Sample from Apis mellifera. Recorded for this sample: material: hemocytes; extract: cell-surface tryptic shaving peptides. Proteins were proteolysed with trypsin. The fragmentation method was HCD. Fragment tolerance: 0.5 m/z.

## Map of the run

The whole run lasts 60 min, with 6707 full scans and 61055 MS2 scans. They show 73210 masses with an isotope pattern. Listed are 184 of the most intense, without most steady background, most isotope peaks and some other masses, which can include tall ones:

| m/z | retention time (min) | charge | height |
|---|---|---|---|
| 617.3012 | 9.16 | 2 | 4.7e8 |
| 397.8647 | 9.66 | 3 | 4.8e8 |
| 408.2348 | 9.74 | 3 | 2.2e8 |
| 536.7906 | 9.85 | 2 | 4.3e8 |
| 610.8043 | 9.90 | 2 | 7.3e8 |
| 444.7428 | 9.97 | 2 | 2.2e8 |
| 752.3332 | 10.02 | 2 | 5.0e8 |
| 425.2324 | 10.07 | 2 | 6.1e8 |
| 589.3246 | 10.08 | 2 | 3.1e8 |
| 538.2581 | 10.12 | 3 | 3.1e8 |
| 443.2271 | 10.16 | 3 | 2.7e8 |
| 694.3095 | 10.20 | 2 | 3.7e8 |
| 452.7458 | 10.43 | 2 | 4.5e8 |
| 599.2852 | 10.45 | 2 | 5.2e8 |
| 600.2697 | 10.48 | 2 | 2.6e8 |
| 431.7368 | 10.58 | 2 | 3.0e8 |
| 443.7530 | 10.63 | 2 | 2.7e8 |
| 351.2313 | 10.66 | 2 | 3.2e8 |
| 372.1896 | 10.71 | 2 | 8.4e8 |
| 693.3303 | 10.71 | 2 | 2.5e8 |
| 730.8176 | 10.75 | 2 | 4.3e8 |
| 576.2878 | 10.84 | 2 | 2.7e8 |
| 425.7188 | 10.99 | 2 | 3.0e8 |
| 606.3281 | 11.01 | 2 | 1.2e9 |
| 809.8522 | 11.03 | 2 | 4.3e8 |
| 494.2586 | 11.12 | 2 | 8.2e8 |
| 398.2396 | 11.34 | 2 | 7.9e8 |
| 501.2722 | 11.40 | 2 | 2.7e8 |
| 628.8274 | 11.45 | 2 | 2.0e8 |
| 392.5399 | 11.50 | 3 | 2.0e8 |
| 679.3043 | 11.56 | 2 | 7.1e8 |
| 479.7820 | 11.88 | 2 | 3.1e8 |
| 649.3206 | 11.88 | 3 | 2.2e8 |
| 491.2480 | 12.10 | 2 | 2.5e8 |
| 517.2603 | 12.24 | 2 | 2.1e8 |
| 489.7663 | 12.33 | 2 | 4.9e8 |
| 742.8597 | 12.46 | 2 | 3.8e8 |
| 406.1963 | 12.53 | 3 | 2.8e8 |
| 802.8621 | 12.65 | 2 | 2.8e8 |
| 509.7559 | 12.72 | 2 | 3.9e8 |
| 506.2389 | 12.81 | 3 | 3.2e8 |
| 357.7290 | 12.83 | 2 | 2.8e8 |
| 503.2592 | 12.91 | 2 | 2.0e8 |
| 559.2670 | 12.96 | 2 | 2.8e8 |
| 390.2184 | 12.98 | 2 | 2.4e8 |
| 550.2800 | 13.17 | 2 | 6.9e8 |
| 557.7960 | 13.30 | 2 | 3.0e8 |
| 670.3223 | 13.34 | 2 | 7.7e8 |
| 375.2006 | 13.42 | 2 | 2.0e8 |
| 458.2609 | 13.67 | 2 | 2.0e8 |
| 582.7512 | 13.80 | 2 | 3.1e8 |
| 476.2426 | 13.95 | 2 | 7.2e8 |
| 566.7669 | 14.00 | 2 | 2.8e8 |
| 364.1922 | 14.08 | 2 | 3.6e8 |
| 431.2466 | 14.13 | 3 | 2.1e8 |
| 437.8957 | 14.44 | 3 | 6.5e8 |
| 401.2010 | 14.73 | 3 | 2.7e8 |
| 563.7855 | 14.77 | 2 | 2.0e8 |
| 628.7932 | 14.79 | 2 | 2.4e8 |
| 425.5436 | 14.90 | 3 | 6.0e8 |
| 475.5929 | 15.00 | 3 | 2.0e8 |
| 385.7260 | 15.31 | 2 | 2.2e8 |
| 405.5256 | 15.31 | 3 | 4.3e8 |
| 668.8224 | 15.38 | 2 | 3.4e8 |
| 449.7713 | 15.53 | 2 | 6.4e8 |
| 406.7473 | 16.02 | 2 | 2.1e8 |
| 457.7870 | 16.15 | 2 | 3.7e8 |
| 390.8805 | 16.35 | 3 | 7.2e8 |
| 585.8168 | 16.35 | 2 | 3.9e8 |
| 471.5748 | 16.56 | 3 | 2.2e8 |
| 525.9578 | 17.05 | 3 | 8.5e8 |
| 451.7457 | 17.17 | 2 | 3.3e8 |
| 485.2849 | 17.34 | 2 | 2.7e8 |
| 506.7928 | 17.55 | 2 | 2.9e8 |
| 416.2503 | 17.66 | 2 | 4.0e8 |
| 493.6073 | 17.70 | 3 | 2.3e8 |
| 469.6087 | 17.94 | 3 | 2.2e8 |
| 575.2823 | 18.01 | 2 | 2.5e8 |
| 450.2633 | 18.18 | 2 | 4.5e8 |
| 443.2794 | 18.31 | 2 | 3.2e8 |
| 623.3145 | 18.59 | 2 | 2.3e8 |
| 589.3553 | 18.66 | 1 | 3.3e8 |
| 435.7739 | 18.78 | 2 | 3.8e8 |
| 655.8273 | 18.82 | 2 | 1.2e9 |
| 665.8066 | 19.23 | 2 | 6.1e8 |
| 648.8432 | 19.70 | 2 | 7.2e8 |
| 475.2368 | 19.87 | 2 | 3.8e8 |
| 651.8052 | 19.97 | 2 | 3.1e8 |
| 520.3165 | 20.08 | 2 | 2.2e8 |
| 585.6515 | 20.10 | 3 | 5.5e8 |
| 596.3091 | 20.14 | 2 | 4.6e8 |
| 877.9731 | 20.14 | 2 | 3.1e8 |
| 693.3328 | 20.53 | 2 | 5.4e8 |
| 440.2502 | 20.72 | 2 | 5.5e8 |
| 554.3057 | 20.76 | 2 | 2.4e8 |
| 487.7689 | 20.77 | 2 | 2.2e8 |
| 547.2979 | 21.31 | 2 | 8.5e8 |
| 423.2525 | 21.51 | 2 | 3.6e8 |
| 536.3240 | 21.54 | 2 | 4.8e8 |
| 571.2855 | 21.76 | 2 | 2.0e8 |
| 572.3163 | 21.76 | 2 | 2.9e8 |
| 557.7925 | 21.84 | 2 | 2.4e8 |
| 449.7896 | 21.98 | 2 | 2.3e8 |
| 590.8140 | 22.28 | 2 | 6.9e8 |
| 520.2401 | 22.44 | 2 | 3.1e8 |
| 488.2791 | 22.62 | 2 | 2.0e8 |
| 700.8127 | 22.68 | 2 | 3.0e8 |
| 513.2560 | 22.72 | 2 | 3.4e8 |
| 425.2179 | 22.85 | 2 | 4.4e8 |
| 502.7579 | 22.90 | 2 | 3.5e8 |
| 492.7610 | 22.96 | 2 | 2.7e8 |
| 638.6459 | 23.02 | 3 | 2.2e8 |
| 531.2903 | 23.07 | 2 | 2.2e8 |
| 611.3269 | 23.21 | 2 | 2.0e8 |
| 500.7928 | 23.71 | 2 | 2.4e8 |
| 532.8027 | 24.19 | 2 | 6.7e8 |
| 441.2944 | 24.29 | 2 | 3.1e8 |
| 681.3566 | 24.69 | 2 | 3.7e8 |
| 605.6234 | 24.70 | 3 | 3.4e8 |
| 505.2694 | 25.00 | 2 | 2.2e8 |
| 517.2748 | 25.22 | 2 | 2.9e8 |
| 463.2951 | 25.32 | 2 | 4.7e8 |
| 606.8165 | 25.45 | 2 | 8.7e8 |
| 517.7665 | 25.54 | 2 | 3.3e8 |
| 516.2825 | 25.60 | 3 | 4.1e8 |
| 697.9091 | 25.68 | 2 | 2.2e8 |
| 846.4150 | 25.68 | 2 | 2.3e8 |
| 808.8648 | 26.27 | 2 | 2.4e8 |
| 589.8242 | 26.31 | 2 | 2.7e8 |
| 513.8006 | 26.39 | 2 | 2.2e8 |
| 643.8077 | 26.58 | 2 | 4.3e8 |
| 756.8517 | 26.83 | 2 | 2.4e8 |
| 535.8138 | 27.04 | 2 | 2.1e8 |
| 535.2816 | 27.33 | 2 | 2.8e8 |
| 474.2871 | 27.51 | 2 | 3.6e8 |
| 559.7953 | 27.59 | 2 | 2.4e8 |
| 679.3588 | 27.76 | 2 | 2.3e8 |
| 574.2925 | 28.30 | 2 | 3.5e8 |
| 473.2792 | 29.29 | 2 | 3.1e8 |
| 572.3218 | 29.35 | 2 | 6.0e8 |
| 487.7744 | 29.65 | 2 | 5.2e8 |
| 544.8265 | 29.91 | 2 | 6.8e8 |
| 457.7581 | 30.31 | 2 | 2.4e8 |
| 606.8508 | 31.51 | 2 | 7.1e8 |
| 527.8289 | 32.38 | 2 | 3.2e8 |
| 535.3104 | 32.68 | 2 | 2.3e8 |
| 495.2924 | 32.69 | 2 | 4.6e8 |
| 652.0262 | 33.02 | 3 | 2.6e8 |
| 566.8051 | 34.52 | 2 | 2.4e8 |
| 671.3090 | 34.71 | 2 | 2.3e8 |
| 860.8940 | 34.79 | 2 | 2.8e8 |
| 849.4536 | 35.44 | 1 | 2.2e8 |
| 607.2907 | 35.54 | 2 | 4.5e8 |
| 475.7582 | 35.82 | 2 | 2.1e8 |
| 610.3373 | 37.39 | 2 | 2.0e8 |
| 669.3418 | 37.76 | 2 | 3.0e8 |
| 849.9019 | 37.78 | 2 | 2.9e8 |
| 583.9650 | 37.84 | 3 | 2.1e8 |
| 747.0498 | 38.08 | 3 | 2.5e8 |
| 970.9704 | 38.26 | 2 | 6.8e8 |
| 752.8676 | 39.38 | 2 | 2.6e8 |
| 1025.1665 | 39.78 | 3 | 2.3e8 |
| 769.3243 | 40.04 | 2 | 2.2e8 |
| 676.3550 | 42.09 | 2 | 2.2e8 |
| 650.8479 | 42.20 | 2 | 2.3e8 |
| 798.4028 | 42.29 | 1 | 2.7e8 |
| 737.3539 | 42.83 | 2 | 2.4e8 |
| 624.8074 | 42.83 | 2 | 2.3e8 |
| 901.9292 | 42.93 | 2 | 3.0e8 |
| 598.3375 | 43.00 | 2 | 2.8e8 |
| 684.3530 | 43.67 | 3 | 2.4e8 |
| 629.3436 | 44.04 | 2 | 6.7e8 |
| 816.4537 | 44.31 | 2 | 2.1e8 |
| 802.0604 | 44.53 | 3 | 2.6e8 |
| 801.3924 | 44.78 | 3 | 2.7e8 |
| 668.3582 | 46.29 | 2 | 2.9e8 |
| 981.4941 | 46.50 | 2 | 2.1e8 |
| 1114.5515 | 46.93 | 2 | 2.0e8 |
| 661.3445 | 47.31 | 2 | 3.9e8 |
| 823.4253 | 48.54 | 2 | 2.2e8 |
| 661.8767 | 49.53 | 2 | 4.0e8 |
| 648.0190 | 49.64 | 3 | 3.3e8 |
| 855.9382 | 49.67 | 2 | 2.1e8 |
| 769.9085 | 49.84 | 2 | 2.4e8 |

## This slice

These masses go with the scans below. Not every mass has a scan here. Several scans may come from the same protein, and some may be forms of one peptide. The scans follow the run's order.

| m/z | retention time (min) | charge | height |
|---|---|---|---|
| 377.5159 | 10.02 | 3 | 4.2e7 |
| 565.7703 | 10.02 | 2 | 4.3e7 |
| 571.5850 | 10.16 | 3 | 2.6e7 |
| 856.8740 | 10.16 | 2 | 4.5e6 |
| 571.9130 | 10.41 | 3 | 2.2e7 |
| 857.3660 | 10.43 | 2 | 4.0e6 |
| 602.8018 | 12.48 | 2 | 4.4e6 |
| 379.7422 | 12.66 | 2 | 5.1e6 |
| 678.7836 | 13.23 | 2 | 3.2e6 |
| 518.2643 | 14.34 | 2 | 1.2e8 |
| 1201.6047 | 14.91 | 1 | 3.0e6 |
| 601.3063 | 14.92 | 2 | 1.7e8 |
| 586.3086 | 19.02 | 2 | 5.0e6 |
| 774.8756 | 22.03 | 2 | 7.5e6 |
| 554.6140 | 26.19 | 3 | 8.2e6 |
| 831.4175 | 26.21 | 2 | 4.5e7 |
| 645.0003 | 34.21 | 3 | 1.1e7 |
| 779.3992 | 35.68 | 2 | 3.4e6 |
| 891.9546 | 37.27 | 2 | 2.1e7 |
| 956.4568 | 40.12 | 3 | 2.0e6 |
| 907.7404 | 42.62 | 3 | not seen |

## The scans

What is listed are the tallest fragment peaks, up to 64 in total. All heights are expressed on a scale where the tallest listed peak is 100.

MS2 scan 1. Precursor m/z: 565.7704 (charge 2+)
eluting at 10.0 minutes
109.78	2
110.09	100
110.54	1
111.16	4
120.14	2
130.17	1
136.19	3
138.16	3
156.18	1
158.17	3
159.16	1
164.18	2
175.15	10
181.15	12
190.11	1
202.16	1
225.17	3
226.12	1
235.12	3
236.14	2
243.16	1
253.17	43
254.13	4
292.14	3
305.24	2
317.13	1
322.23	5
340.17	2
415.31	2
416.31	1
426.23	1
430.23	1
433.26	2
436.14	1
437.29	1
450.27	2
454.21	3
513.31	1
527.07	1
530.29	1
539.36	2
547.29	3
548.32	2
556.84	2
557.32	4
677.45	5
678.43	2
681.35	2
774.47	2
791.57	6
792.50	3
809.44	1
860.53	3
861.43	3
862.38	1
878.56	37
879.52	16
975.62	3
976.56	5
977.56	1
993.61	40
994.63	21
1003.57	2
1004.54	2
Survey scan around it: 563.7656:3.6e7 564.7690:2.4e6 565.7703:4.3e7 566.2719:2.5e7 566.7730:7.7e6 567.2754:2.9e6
Ranking:
#1 HDSNLNQFR	secure, 99%
Protein: Bee antiviral protein-1 (bap-1, A0A222LPT2)
Fragment annotation: 253.17 is b2, 993.61 is y8, 878.56 is y7, 994.63 is y8 M+1, 879.52 is y7 M+1, 175.15 is y1, 791.57 is y6, 976.56 is y8-NH3, 677.45 is y5, 235.12 is b2-H2O, 454.21 is b4, 158.17 is y1-NH3, 975.62 is y8-H2O, 861.43 is y7-NH3, 547.29 is y4-NH3, 225.17 is a2, 860.53 is y7-H2O, 120.14 is Imm-F, 450.27 is y3, 539.36 is a5, 305.24 is y2-NH3, 678.43 is y5 M+1, 433.26 is y3-NH3, 977.56 is y8-NH3 M+1, 862.38 is y7-NH3 M+1, 809.44 is b7

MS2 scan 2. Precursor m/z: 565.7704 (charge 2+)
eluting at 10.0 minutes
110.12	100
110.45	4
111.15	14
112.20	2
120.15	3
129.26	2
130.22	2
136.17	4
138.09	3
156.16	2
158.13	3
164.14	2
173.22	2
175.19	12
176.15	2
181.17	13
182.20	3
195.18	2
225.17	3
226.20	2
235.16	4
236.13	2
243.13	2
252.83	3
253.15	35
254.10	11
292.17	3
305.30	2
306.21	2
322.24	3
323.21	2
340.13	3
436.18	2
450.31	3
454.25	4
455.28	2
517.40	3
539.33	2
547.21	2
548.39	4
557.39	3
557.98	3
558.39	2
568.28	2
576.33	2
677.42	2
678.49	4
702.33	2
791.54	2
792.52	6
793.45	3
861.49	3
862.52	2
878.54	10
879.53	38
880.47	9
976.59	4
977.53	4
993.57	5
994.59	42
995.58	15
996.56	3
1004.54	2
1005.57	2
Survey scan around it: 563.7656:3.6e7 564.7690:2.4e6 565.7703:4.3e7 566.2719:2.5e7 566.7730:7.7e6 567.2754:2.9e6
Same precursor as scan 1 and at about the same time. Recurring here: scan 1's b2, b4, y1, y3, y7 and y8.
Ranking:
#1 HDSNLNQFR	secure, 99%
Protein: Bee antiviral protein-1 (bap-1, A0A222LPT2)
Fragment annotation: 253.15 is b2, 175.19 is y1, 878.54 is y7, 792.52 is b7-NH3, 993.57 is y8, 976.59 is y8-NH3, 454.25 is b4, 235.16 is b2-H2O, 158.13 is y1-NH3, 120.15 is Imm-F, 450.31 is y3, 861.49 is y7-NH3, 225.17 is a2, 793.45 is b7-NH3 M+1, 340.13 is b3

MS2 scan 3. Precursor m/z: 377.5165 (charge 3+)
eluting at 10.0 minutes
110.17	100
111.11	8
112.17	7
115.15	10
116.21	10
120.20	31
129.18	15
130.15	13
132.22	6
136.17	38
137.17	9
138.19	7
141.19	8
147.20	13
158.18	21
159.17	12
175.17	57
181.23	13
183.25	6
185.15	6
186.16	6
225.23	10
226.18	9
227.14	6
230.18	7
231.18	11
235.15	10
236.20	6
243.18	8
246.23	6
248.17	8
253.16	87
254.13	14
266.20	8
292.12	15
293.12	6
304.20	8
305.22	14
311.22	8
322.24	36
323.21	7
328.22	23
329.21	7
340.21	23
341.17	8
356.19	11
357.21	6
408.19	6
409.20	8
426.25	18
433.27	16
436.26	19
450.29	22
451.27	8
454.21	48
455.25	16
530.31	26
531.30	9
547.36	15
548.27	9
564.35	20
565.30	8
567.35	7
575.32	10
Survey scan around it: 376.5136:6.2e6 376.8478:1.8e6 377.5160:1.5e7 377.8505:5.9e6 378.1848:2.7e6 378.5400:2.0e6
The same neutral mass as scan 1, in a different charge state and at about the same time. The peaks in common include that scan's b2, b4, y1 and y3.
Ranking:
#1 HDSNLNQFR	secure, 99%
Protein: Bee antiviral protein-1 (bap-1, A0A222LPT2)
Fragment annotation: 110.17 is Imm-H, 253.16 is b2, 175.17 is y1, 454.21 is b4, 322.24 is y2, 120.20 is Imm-F, 340.21 is b3, 450.29 is y3, 158.18 is y1-NH3, 564.35 is y4, 433.27 is y3-NH3, 455.25 is b4 M+1, 305.22 is y2-NH3, 235.15 is b2-H2O, 451.27 is y3 M+1, 304.20 is y2-H2O, 565.30 is y4 M+1, 567.35 is b5

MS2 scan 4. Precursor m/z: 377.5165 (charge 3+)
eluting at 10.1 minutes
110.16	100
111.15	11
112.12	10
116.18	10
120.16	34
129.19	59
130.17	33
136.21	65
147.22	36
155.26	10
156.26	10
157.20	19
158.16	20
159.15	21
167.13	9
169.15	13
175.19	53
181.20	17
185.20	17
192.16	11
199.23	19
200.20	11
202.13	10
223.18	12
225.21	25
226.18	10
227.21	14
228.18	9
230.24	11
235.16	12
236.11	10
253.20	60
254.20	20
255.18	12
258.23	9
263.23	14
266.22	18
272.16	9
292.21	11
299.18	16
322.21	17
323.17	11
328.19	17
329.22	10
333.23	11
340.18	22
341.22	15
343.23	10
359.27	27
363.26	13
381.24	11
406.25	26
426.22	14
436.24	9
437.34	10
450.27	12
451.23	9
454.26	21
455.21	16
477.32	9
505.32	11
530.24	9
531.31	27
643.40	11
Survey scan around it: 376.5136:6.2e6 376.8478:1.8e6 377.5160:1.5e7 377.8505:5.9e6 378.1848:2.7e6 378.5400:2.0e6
Same precursor as scan 3 and at about the same time. Shared peaks include that scan's b2, b3, b4, y1, y2 and y3.
Ranking:
#1 HDSNLNQFR	probable, 95%
Protein: Bee antiviral protein-1 (bap-1, A0A222LPT2)
Fragment annotation: 110.16 is Imm-H, 253.20 is b2, 175.19 is y1, 120.16 is Imm-F, 225.21 is a2, 340.18 is b3, 454.26 is b4, 158.16 is y1-NH3, 157.20 is y1-H2O, 322.21 is y2, 235.16 is b2-H2O, 450.27 is y3

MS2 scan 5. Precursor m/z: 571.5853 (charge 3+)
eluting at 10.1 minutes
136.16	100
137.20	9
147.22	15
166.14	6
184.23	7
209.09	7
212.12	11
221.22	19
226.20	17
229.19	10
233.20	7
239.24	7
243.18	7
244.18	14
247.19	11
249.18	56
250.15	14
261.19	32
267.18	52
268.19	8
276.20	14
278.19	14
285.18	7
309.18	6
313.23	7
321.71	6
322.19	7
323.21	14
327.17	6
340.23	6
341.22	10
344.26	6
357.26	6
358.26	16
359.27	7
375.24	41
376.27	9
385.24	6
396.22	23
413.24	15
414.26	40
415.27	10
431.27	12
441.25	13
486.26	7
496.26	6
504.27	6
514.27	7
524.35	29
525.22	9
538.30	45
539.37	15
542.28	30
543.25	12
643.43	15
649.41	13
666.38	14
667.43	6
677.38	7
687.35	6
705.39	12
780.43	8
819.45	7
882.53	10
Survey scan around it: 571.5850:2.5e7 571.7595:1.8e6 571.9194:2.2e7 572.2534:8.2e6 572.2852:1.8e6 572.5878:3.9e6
Ranking:
#1 EHFQYNNNQYNNK	secure, 99%
Protein: Bee antiviral protein-1 (bap-1, A0A222LPT2)
Fragment annotation: 136.16 is Imm-Y, 249.18 is b2-H2O, 267.18 is b2, 538.30 is y4, 375.24 is y3, 414.26 is b3, 261.19 is y2, 542.28 is b4, 524.35 is b8^2+ or b4-H2O, 396.22 is b3-H2O, 358.26 is y3-NH3, 147.22 is y1, 539.37 is y4 M+1, 244.18 is y2-NH3, 666.38 is y5, 543.25 is b4 M+1, 705.39 is b5, 415.27 is b3 M+1, 376.27 is y3 M+1, 780.43 is y6, 243.18 is y2-H2O, 239.24 is a2, 819.45 is b6, 514.27 is a4, 677.38 is a5, 667.43 is y5 M+1, 357.26 is y3-H2O, 687.35 is b5-H2O

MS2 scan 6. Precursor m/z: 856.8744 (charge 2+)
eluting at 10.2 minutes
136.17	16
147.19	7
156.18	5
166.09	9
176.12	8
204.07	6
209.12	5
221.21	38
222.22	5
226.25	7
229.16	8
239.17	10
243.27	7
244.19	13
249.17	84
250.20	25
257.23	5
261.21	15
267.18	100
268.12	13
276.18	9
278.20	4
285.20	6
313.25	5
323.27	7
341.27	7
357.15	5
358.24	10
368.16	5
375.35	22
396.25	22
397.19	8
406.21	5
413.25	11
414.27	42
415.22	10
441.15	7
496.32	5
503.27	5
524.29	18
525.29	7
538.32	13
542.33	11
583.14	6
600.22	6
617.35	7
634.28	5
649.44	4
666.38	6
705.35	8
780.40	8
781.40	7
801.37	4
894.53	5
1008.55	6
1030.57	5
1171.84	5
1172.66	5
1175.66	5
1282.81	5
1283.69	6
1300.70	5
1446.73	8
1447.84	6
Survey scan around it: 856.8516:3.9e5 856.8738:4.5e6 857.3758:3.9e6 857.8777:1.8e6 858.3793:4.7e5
Same neutral mass as scan 5, at another charge and at about the same time. Shared peaks include scan 5's b4, b5, y1, y2, y3, y4, y5 and y6.
Ranking:
#1 EHFQYNNNQYNNK	secure, 99%
Protein: Bee antiviral protein-1 (bap-1, A0A222LPT2)
Fragment annotation: 267.18 is b2, 249.17 is b2-H2O, 414.27 is b3, 375.35 is y3, 396.25 is b3-H2O, 524.29 is b4-H2O, 136.17 is Imm-Y, 261.21 is y2, 244.19 is y2-NH3, 538.32 is y4, 542.33 is b4, 239.17 is a2, 358.24 is y3-NH3, 415.22 is b3 M+1, 705.35 is b5, 1446.73 is y11, 780.40 is y6, 147.19 is y1, 243.27 is y2-H2O, 666.38 is y5, 1447.84 is y11 M+1, 1008.55 is y8, 894.53 is y7, 1175.66 is b9, 1030.57 is b8-NH3, 649.44 is y5-NH3, 801.37 is b6-H2O

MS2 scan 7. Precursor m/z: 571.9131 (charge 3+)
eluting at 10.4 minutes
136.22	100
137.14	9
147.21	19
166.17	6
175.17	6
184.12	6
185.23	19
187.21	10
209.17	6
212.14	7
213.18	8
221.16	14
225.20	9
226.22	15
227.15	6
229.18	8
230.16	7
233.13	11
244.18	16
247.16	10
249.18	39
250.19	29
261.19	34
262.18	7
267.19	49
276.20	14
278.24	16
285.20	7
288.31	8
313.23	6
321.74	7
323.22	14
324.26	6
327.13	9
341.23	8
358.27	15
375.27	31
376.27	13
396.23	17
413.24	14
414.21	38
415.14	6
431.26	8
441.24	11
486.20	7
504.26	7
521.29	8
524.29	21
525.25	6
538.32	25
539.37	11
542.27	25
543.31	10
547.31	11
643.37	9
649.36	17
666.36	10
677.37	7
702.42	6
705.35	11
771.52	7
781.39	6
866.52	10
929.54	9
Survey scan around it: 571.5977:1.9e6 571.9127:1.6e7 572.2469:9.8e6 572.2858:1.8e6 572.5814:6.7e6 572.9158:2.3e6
Ranking:
#1 EHFQYNNDQYNNK	secure, 99%
Protein: Bee antiviral protein-1 (bap-1, A0A222LPT2) (or a close relative)
Fragment annotation: 136.22 is Imm-Y, 267.19 is b2, 249.18 is b2-H2O, 414.21 is b3, 261.19 is y2, 375.27 is y3, 542.27 is b4, 538.32 is y4, 524.29 is b4-H2O, 147.21 is y1, 396.23 is b3-H2O, 649.36 is y5-NH3, 244.18 is y2-NH3, 358.27 is y3-NH3, 539.37 is y4 M+1, 705.35 is b5, 543.31 is b4 M+1, 666.36 is y5, 521.29 is y4-NH3, 677.37 is a5, 781.39 is y6, 415.14 is b3 M+1

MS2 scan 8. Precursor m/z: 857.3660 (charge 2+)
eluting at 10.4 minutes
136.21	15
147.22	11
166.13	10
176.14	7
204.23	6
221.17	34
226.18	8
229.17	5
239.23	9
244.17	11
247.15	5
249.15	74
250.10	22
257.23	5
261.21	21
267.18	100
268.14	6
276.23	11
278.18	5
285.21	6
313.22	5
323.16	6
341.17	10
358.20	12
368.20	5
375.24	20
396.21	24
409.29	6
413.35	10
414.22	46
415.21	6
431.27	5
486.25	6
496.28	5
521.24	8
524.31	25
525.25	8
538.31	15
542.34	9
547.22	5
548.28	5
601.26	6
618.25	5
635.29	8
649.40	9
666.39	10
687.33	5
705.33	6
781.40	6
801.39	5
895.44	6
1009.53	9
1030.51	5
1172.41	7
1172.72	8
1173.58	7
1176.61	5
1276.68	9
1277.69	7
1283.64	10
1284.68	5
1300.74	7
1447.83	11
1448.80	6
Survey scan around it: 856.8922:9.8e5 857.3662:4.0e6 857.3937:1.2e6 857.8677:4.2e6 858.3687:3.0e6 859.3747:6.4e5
Same neutral mass as scan 7, at another charge and at about the same time. The peaks in common include that scan's b4, b5, y1, y2, y3, y4, y5 and y6.
Ranking:
#1 EHFQYNNDQYNNK	secure, 99%
Protein: Bee antiviral protein-1 (bap-1, A0A222LPT2) (or a close relative)
Fragment annotation: 267.18 is b2, 249.15 is b2-H2O, 414.22 is b3, 524.31 is b4-H2O, 396.21 is b3-H2O, 261.21 is y2, 375.24 is y3, 538.31 is y4, 136.21 is Imm-Y, 358.20 is y3-NH3, 147.22 is y1, 244.17 is y2-NH3, 1447.83 is y11, 666.39 is y5, 1283.64 is y10-NH3, 649.40 is y5-NH3, 239.23 is a2, 1009.53 is y8, 542.34 is b4, 521.24 is y4-NH3, 1300.74 is y10, 1172.41 is y9, 895.44 is y7, 415.21 is b3 M+1, 1448.80 is y11 M+1, 705.33 is b5, 781.40 is y6, 1176.61 is b9, 1030.51 is b8-H2O, 687.33 is b5-H2O, 801.39 is b6-H2O, 1284.68 is y10-NH3 M+1, 496.28 is y8-H2O^2+

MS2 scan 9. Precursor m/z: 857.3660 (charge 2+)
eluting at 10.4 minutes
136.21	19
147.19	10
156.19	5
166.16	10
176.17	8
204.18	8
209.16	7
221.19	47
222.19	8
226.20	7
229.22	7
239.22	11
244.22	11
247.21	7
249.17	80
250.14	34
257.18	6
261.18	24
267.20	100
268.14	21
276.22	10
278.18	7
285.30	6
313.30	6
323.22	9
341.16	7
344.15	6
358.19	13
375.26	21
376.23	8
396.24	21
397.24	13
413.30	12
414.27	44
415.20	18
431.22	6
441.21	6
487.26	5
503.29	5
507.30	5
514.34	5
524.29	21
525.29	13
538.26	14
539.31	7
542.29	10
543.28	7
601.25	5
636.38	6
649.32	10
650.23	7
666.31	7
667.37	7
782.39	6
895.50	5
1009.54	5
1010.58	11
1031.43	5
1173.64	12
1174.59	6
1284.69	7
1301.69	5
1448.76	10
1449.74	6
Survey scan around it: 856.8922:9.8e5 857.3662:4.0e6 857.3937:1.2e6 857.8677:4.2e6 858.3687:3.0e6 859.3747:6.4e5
Same precursor as scan 8 and at about the same time. Recurring here: that scan's b4, y1, y2, y3, y4, y5, y7 and y8.
Ranking:
#1 EHFQYNNDQYNNK	secure, 99%
Protein: Bee antiviral protein-1 (bap-1, A0A222LPT2) (or a close relative)
Fragment annotation: 267.20 is b2, 249.17 is b2-H2O, 414.27 is b3, 261.18 is y2, 396.24 is b3-H2O, 524.29 is b4-H2O, 375.26 is y3, 136.21 is Imm-Y, 538.26 is y4, 358.19 is y3-NH3, 244.22 is y2-NH3, 239.22 is a2, 542.29 is b4, 147.19 is y1, 649.32 is y5-NH3, 376.23 is y3 M+1, 666.31 is y5, 514.34 is a4, 895.50 is y7, 1031.43 is b8-NH3, 1009.54 is y8

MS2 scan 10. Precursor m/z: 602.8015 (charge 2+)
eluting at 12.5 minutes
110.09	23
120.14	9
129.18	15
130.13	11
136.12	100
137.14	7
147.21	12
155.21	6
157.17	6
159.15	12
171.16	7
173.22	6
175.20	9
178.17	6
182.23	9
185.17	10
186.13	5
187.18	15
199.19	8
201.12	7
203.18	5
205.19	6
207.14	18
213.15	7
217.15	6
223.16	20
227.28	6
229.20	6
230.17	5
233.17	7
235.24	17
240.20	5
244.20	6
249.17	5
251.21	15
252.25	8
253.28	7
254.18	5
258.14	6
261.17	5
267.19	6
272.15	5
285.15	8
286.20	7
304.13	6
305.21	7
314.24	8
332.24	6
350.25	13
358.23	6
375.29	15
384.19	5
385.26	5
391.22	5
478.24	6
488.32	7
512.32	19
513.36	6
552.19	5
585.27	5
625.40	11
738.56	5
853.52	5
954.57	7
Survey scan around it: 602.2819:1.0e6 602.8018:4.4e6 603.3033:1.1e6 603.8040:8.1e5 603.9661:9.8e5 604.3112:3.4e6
Ranking:
#1 YSTDILHNNK	secure, 99%
Protein: Bee antiviral protein-1 (bap-1, A0A222LPT2)
Fragment annotation: 110.09 is Imm-H, 223.16 is a2, 512.32 is y4, 129.18 is y1-H2O, 251.21 is b2, 375.29 is y3, 147.21 is y1, 625.40 is y5, 954.57 is y8, 233.17 is b2-H2O, 244.20 is y2-NH3, 513.36 is y4 M+1, 358.23 is y3-NH3, 261.17 is y2, 738.56 is y6, 853.52 is y7

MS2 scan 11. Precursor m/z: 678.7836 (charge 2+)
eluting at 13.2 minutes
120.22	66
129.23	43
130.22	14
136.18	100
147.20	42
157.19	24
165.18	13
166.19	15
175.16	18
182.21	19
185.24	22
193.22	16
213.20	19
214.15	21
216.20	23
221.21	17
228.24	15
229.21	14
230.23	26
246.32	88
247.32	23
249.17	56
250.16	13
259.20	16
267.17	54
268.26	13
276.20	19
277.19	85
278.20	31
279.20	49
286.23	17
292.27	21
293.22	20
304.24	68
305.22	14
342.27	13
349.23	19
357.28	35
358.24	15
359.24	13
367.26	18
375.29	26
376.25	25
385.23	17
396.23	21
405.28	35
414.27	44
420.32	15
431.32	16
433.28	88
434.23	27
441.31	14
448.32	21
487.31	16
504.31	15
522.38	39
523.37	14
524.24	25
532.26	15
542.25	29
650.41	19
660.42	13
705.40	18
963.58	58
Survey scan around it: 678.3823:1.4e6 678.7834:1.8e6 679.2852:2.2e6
Relative to scan 5, this peptide measures about 356.18 Da lighter. The peaks in common include scan 5's b2, b3, b4 and b5. Moved by the same mass: scan 5's y4 to 182.21 (y1 here).
Ranking:
#1 EHFQYNNNQY	secure, 99%
Protein: Bee antiviral protein-1 (bap-1, A0A222LPT2)
Fragment annotation: 136.18 is Imm-Y, 120.22 is Imm-F, 249.17 is b2-H2O, 267.17 is b2, 414.27 is b3, 542.25 is b4, 524.24 is b4-H2O, 396.23 is b3-H2O, 292.27 is y2-H2O, 182.21 is y1, 705.40 is b5

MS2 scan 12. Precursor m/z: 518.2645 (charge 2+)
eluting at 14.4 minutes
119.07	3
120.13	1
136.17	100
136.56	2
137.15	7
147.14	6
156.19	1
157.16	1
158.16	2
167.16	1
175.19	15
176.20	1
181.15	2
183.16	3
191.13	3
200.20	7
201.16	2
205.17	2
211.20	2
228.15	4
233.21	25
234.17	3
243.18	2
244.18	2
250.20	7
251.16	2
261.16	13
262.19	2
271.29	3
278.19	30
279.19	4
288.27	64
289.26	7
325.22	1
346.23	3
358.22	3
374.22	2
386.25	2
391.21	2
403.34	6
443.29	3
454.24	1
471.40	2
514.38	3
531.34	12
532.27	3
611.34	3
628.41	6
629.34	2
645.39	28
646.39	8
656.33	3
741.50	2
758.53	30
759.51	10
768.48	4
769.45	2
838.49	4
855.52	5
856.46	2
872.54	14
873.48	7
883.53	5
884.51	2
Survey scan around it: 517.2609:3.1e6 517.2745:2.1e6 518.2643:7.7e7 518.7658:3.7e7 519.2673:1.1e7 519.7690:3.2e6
Ranking:
#1 YNLNQDIR	secure, 99%
Protein: Bee antiviral protein-1 (bap-1, A0A222LPT2)
Fragment annotation: 288.27 is y2, 758.53 is y6, 278.19 is b2, 645.39 is y5, 175.19 is y1, 872.54 is y7, 261.16 is b2-NH3, 531.34 is y4, 759.51 is y6 M+1, 646.39 is y5 M+1, 250.20 is a2, 873.48 is y7 M+1, 628.41 is y5-NH3, 403.34 is y3, 855.52 is y7-NH3, 271.29 is y2-NH3, 532.27 is y4 M+1, 514.38 is y4-NH3, 158.16 is y1-NH3, 391.21 is b3, 856.46 is y7-NH3 M+1, 374.22 is b3-NH3, 386.25 is y3-NH3, 629.34 is y5-NH3 M+1

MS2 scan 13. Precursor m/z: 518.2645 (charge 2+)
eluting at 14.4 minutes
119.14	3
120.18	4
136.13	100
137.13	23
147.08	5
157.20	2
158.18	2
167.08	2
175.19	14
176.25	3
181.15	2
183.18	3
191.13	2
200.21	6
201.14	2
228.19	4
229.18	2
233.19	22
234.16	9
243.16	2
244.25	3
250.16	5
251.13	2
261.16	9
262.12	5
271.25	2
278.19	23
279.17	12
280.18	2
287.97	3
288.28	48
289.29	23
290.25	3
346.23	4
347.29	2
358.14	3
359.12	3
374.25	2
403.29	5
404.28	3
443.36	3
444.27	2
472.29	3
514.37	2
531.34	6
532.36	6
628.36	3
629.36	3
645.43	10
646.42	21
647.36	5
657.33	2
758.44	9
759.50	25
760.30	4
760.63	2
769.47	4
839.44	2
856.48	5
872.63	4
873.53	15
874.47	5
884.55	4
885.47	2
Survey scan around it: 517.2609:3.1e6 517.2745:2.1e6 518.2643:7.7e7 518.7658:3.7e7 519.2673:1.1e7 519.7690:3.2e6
Same precursor as scan 12 and at about the same time. Recurring here: that scan's b2, y1, y2, y3, y4, y5 and y6.
Ranking:
#1 YNLNQDIR	secure, 99%
Protein: Bee antiviral protein-1 (bap-1, A0A222LPT2)
Fragment annotation: 288.28 is y2, 278.19 is b2, 175.19 is y1, 645.43 is y5, 758.44 is y6, 261.16 is b2-NH3, 531.34 is y4, 403.29 is y3, 250.16 is a2, 628.36 is y5-NH3, 158.18 is y1-NH3, 374.25 is b3-NH3, 514.37 is y4-NH3, 271.25 is y2-NH3, 157.20 is y1-H2O

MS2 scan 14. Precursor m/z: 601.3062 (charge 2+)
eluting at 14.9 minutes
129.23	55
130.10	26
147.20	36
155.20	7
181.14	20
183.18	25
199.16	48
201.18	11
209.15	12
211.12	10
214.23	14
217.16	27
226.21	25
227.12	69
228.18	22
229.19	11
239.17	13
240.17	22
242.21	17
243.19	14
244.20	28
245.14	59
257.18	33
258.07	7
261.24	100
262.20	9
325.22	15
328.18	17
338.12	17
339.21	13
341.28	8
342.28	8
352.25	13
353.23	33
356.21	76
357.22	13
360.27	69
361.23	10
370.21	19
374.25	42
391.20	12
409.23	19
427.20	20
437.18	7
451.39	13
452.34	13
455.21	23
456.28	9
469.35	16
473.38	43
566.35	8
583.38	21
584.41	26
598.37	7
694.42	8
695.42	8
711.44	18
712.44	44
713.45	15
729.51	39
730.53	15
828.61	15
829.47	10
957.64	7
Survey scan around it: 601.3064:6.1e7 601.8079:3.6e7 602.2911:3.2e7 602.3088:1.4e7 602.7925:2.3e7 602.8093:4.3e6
Ranking:
#1 EDEVQQIVNK	secure, 99%
Protein: Bee antiviral protein-1 (bap-1, A0A222LPT2)
Fragment annotation: 261.24 is y2, 356.21 is b3-H2O, 227.12 is b2-H2O, 360.27 is y3, 245.14 is b2, 129.23 is y1-H2O, 712.44 is y6-NH3 or b6-NH3, 473.38 is y4, 374.25 is b3, 729.51 is y6, 147.20 is y1, 244.20 is y2-NH3, 217.16 is a2, 455.21 is b4-H2O, 828.61 is y7, 730.53 is y6 M+1, 357.22 is b3-H2O M+1, 829.47 is y7 M+1, 361.23 is y3 M+1, 456.28 is b4-H2O M+1, 957.64 is y8

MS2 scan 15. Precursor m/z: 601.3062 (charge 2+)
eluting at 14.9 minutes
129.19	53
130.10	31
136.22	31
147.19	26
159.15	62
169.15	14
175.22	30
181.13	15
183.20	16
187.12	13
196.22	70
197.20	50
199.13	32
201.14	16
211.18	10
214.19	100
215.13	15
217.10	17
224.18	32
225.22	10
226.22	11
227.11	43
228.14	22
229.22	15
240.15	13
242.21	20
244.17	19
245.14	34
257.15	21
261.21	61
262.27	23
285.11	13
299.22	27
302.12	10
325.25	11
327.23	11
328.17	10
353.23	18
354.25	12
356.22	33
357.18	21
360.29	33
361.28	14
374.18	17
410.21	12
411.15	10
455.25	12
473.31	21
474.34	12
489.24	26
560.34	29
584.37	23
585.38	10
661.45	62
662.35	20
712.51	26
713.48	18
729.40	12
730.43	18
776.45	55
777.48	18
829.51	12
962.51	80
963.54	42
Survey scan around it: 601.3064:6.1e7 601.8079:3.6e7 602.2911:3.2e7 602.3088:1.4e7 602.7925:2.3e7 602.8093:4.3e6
Same precursor as scan 14 and at about the same time. The peaks in common include scan 14's b2, b3, y1, y2 and y3.
Ranking:
#1 EDEVQQIVNK	secure, 99%
Protein: Bee antiviral protein-1 (bap-1, A0A222LPT2)
Fragment annotation: 261.21 is y2, 129.19 is y1-H2O, 227.11 is b2-H2O, 245.14 is b2, 356.22 is b3-H2O, 360.29 is y3, 147.19 is y1, 584.37 is b5-NH3 or y5-NH3, 473.31 is y4 or b4, 244.17 is y2-NH3, 217.10 is a2, 374.18 is b3, 455.25 is b4-H2O, 729.40 is b6 or y6

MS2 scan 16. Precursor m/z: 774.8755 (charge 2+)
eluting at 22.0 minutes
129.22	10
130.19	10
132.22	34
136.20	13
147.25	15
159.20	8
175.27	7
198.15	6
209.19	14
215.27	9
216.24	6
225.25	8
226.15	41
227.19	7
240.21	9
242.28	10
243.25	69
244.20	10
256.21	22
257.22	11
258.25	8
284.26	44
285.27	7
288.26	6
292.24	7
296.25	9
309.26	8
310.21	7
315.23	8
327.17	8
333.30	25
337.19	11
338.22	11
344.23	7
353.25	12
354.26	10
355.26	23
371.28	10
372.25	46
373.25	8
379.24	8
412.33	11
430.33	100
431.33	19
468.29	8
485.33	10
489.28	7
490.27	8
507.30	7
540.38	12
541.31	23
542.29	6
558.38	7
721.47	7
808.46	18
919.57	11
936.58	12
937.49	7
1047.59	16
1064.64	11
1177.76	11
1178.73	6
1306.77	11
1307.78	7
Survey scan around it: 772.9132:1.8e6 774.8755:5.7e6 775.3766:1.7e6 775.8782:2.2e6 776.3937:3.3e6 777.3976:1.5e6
Ranking:
#1 NQELQQSYQPWK	secure, 99%
Protein: Bee antiviral protein-1 (bap-1, A0A222LPT2)
Fragment annotation: 430.33 is y3, 243.25 is b2, 372.25 is b3, 226.15 is b2-NH3, 333.30 is y2, 355.26 is b3-NH3, 541.31 is y4-NH3, 431.33 is y3 M+1, 808.46 is y6, 1047.59 is y8-NH3, 147.25 is y1, 136.20 is Imm-Y, 540.38 is y4-H2O, 936.58 is y7, 1177.76 is y9, 1306.77 is y10, 1064.64 is y8, 919.57 is y7-NH3, 412.33 is y3-H2O, 129.22 is y1-H2O, 485.33 is b4, 215.27 is a2, 373.25 is b3 M+1, 159.20 is Imm-W, 225.25 is b2-H2O, 468.29 is b4-NH3, 315.23 is y2-H2O, 721.47 is y5, 1307.78 is y10 M+1, 344.23 is a3, 558.38 is y4, 937.49 is y7 M+1, 542.29 is y4-NH3 M+1, 1178.73 is y9 M+1

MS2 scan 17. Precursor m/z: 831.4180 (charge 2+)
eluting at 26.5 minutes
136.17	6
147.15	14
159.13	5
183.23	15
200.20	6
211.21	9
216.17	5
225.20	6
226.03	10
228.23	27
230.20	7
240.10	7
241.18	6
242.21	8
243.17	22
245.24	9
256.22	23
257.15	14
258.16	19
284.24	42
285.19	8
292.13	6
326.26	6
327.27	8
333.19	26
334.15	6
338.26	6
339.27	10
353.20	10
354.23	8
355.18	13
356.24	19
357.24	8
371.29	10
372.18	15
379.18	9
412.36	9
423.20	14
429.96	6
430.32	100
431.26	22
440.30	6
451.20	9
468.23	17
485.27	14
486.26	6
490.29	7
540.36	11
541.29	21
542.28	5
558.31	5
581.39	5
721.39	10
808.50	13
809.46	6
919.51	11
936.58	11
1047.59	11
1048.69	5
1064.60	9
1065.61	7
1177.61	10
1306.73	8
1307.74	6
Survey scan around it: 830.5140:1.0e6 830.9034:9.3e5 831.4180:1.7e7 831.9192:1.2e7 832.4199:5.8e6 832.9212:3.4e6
Against scan 16, this peptide measures about 113.09 Da heavier. Recurring here: scan 16's y3, y4, y5, y6, y7, y8, y9 and y10. Moved by the same mass: scan 16's b2 to 356.24 (b3 here), b3 to 485.27 (b4 here).
Ranking:
#1 LNQELQQSYQPWK	secure, 99%
Protein: Bee antiviral protein-1 (bap-1, A0A222LPT2)
Fragment annotation: 430.32 is y3, 228.23 is b2, 333.19 is y2, 431.26 is y3 M+1, 541.29 is y4-NH3, 356.24 is b3, 468.23 is b4-NH3, 147.15 is y1, 485.27 is b4, 808.50 is y6, 540.36 is y4-H2O, 919.51 is y7-NH3, 1047.59 is y8-NH3, 936.58 is y7, 339.27 is b3-NH3, 721.39 is y5, 1177.61 is y9, 412.36 is y3-H2O, 1064.60 is y8, 211.21 is b2-NH3, 1306.73 is y10, 1065.61 is y8 M+1, 200.20 is a2, 486.26 is b4 M+1, 136.17 is Imm-Y, 1307.74 is y10 M+1, 338.26 is b3-H2O, 809.46 is y6 M+1, 581.39 is b5-NH3, 558.31 is y4, 1048.69 is y8-NH3 M+1, 159.13 is Imm-W, 542.28 is y4-NH3 M+1

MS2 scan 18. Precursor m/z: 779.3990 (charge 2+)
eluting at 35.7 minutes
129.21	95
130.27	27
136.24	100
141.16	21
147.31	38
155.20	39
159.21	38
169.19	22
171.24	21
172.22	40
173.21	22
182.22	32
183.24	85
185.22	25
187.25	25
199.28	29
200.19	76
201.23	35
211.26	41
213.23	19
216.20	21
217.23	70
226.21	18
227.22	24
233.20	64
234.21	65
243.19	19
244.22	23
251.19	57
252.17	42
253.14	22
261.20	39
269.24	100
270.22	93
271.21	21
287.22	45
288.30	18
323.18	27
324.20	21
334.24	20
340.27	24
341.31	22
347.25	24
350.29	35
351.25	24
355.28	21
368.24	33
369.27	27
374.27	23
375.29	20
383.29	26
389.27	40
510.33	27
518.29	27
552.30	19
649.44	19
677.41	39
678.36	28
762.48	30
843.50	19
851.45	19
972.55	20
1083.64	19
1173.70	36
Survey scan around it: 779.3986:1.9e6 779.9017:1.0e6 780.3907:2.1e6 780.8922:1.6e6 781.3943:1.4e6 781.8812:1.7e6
Ranking:
#1 QASVPLYSTDILHN	uncertain, 55%
Protein: Bee antiviral protein-1 (bap-1, A0A222LPT2), if the peptide is right
Fragment annotation: 136.24 is Imm-Y, 269.24 is b3-H2O, 183.24 is b2-NH3, 200.19 is b2, 287.22 is b3, 172.22 is a2, 368.24 is b4-H2O, 182.22 is b2-H2O, 383.29 is y3

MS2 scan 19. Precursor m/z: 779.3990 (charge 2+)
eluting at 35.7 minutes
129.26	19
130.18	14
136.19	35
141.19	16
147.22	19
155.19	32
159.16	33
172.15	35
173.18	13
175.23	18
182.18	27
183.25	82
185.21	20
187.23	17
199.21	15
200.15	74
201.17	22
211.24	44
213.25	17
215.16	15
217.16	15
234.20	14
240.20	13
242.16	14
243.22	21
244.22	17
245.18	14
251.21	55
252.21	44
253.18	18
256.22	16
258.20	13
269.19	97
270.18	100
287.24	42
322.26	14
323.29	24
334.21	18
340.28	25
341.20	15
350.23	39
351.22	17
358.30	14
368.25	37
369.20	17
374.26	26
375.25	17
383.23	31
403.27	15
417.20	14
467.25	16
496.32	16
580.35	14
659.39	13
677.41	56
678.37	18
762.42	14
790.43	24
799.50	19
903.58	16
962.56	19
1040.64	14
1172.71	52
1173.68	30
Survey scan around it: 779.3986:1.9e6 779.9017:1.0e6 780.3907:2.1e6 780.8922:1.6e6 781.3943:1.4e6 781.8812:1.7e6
Ranking:
#1 QASVPLYSTDILHN	secure, 99%
Protein: Bee antiviral protein-1 (bap-1, A0A222LPT2)
Fragment annotation: 270.18 is y2, 269.19 is b3-H2O, 200.15 is b2, 1172.71 is y10, 287.24 is b3, 368.25 is b4-H2O, 136.19 is Imm-Y, 172.15 is a2, 383.23 is y3, 1173.68 is y10 M+1, 182.18 is b2-H2O, 799.50 is y7, 962.56 is y8, 496.32 is y4, 358.30 is a4

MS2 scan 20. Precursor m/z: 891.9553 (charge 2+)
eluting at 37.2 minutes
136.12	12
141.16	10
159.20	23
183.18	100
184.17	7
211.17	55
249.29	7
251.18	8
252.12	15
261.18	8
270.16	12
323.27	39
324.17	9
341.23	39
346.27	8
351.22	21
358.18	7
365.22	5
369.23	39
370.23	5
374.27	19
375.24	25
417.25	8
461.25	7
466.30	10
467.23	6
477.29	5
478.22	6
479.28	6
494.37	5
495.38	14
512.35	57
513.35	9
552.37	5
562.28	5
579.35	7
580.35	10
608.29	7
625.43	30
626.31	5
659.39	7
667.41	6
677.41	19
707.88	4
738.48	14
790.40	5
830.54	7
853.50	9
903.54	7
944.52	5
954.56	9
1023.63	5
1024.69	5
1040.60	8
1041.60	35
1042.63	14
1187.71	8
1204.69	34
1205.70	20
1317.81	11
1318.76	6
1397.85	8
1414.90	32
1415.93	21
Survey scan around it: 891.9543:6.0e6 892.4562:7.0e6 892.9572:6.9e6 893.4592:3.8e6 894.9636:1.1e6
Against scan 10, the neutral mass is about 578.31 Da heavier. Recurring here: that scan's y2, y3, y4, y5, y6, y7 and y8.
Ranking:
#1 [Gln->pyro-Glu]-QASVPLYSTDILHNNK	secure, 99%
Protein: Bee antiviral protein-1 (bap-1, A0A222LPT2)
Fragment annotation: 183.18 is b2, 512.35 is y4, 369.23 is b4, 341.23 is a4, 1041.60 is y9, 1204.69 is y10, 1414.90 is y12, 625.43 is y5, 375.24 is y3, 351.22 is b4-H2O, 1415.93 is y12 M+1, 1205.70 is y10 M+1, 252.12 is b3-H2O, 495.38 is y4-NH3, 1042.63 is y9 M+1, 738.48 is y6, 136.12 is Imm-Y, 270.16 is b3, 1317.81 is y11, 466.30 is b5, 513.35 is y4 M+1, 853.50 is y7, 954.56 is y8, 1187.71 is y10-NH3, 1397.85 is y12-NH3, 261.18 is y2, 608.29 is y5-NH3, 579.35 is b6, 358.18 is y3-NH3, 659.39 is y11^2+, 1318.76 is y11 M+1, 370.23 is b4 M+1, 626.31 is y5 M+1, 1024.69 is y9-NH3, 1023.63 is y9-H2O, 494.37 is y4-H2O, 562.28 is b6-NH3, 707.88 is y12^2+

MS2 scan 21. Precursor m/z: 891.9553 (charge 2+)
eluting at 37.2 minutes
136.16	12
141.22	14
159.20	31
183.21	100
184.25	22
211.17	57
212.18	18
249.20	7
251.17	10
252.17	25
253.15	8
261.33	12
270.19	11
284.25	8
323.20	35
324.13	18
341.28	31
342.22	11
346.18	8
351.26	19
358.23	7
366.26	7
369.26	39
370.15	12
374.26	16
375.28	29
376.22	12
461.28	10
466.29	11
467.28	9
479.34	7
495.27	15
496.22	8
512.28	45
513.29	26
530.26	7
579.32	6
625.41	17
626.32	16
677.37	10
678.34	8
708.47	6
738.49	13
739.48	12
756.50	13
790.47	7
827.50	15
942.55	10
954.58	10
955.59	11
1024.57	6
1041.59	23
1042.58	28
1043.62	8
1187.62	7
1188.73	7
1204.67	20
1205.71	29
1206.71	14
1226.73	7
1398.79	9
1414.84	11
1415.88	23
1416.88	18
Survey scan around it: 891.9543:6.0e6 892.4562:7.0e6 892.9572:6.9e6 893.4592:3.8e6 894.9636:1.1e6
Same precursor as scan 20 and at about the same time. The peaks in common include that scan's y3, y4, y5, y6, y8, y9, y10 and y12.
Ranking:
#1 [Gln->pyro-Glu]-QASVPLYSTDILHNNK	secure, 99%
Protein: Bee antiviral protein-1 (bap-1, A0A222LPT2)
Fragment annotation: 183.21 is b2, 512.28 is y4, 369.26 is b4, 341.28 is a4, 375.28 is y3, 252.17 is b3-H2O, 1041.59 is y9, 1204.67 is y10, 351.26 is b4-H2O, 625.41 is y5, 827.50 is y15-H2O^2+, 495.27 is y4-NH3, 738.49 is y6, 136.16 is Imm-Y, 261.33 is y2, 370.15 is b4 M+1, 270.19 is b3, 466.29 is b5, 1414.84 is y12, 954.58 is y8, 358.23 is y3-NH3, 1187.62 is y10-NH3, 1024.57 is y9-NH3, 579.32 is b6

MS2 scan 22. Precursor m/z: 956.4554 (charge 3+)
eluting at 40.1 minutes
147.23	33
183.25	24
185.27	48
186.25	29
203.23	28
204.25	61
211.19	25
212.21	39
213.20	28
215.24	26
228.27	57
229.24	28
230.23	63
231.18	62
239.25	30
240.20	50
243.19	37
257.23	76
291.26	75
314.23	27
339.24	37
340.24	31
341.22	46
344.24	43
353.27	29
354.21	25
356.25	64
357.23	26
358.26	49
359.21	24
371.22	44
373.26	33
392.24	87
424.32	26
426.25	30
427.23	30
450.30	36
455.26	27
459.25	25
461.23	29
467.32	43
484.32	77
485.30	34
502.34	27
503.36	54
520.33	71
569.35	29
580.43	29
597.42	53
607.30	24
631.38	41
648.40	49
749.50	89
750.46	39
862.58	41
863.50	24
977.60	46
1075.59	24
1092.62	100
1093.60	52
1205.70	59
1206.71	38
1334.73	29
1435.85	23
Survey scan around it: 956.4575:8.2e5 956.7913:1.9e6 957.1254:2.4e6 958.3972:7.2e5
Ranking:
#1 LNQQLN[Deamidated]DFTQQTTEIDDLTQQTSGK	uncertain, 60%
#2 LNQQLNDFTQ[Deamidated]QTTEIDDLTQQTSGK	outside chance, 15%
#3 LNQQLNDFTQQ[Deamidated]TTEIDDLTQQTSGK	outside chance, 15%
Localization is not certain.
Protein: Bee antiviral protein-1 (bap-1, A0A222LPT2)
Fragment annotation under the best match: 1092.62 is y10, 749.50 is y7, 392.24 is y4, 484.32 is b4, 291.26 is y3, 520.33 is y5, 356.25 is b3, 204.25 is y2, 1205.70 is y11, 228.27 is b2, 597.42 is b5, 1093.60 is y10 M+1, 648.40 is y6, 977.60 is y9, 467.32 is b4-NH3, 862.58 is y8, 750.46 is y7 M+1, 1206.71 is y11 M+1, 339.24 is b3-NH3, 485.30 is b4 M+1, 147.23 is y1, 580.43 is b5-NH3, 569.35 is a5, 1334.73 is y12, 502.34 is y5-H2O, 211.19 is b2-NH3, 863.50 is y8 M+1, 1075.59 is b9, 1435.85 is y13

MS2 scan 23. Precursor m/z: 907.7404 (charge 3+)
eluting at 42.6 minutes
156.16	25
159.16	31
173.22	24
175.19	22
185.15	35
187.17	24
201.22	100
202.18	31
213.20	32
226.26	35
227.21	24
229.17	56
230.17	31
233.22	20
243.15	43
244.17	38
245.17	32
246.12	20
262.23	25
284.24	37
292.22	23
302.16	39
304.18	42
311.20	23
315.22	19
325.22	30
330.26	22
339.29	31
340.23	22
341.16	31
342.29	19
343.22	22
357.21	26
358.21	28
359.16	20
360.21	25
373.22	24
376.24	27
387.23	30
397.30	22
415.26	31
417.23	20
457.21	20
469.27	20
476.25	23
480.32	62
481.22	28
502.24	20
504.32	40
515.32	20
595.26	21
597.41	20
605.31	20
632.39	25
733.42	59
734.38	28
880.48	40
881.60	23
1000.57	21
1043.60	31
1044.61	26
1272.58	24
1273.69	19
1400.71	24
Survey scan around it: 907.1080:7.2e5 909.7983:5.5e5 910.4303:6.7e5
Ranking:
#1 DIMNDFNQQTIQNDYFTQQNSR isolated at M+1	secure, 98%
Protein: Bee antiviral protein-1 (bap-1, A0A222LPT2)
Fragment annotation: 201.22 is a2, 733.42 is y6, 229.17 is b2, 880.48 is y7, 504.32 is y4, 1043.60 is y8, 734.38 is y6 M+1, 358.21 is y3-H2O, 376.24 is y3, 1044.61 is y8 M+1, 262.23 is y2, 360.21 is b3, 632.39 is y5, 1400.71 is y11, 1272.58 is y10, 881.60 is y7 M+1, 175.19 is y1, 457.21 is b4-NH3

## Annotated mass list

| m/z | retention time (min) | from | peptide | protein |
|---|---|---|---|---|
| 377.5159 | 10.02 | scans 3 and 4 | HDSNLNQFR | bap-1 |
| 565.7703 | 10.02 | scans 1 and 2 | HDSNLNQFR | bap-1 |
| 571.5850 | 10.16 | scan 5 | EHFQYNNNQYNNK | bap-1 |
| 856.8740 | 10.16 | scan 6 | EHFQYNNNQYNNK | bap-1 |
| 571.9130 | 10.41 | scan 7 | EHFQYNNDQYNNK | bap-1 (or a close relative) |
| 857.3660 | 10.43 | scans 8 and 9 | EHFQYNNDQYNNK | bap-1 (or a close relative) |
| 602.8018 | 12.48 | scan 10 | YSTDILHNNK | bap-1 |
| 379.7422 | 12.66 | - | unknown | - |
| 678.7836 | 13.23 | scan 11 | EHFQYNNNQY | bap-1 |
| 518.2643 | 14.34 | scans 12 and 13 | YNLNQDIR | bap-1 |
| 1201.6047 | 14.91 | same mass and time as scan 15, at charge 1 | EDEVQQIVNK | bap-1 |
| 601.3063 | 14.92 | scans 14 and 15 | EDEVQQIVNK | bap-1 |
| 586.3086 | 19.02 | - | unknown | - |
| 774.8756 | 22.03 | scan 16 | NQELQQSYQPWK | bap-1 |
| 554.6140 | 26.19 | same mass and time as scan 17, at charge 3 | LNQELQQSYQPWK | bap-1 |
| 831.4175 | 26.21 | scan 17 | LNQELQQSYQPWK | bap-1 |
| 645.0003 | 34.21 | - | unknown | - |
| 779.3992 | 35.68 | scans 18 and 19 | QASVPLYSTDILHN | bap-1 |
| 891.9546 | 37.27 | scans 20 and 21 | [Gln->pyro-Glu]-QASVPLYSTDILHNNK | bap-1 |
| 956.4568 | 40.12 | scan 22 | LNQQLN[Deamidated]DFTQQTTEIDDLTQQTSGK (site uncertain) | bap-1 |
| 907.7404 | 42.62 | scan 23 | DIMNDFNQQTIQNDYFTQQNSR isolated at M+1 | bap-1 |

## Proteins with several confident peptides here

- Scans 1, 2, 3, 4, 5, 6, 7, 8, 9, 10, 11, 12, 13, 14, 15, 16, 17, 19, 20, 21, 22 and 23: 13 peptides of Bee antiviral protein-1 (bap-1, A0A222LPT2). These scans cover residues 476-521, 578-609 and 614-651 of its 1511 residues. 1 of the peptides could also come from a close relative. Scan 18 may belong here too.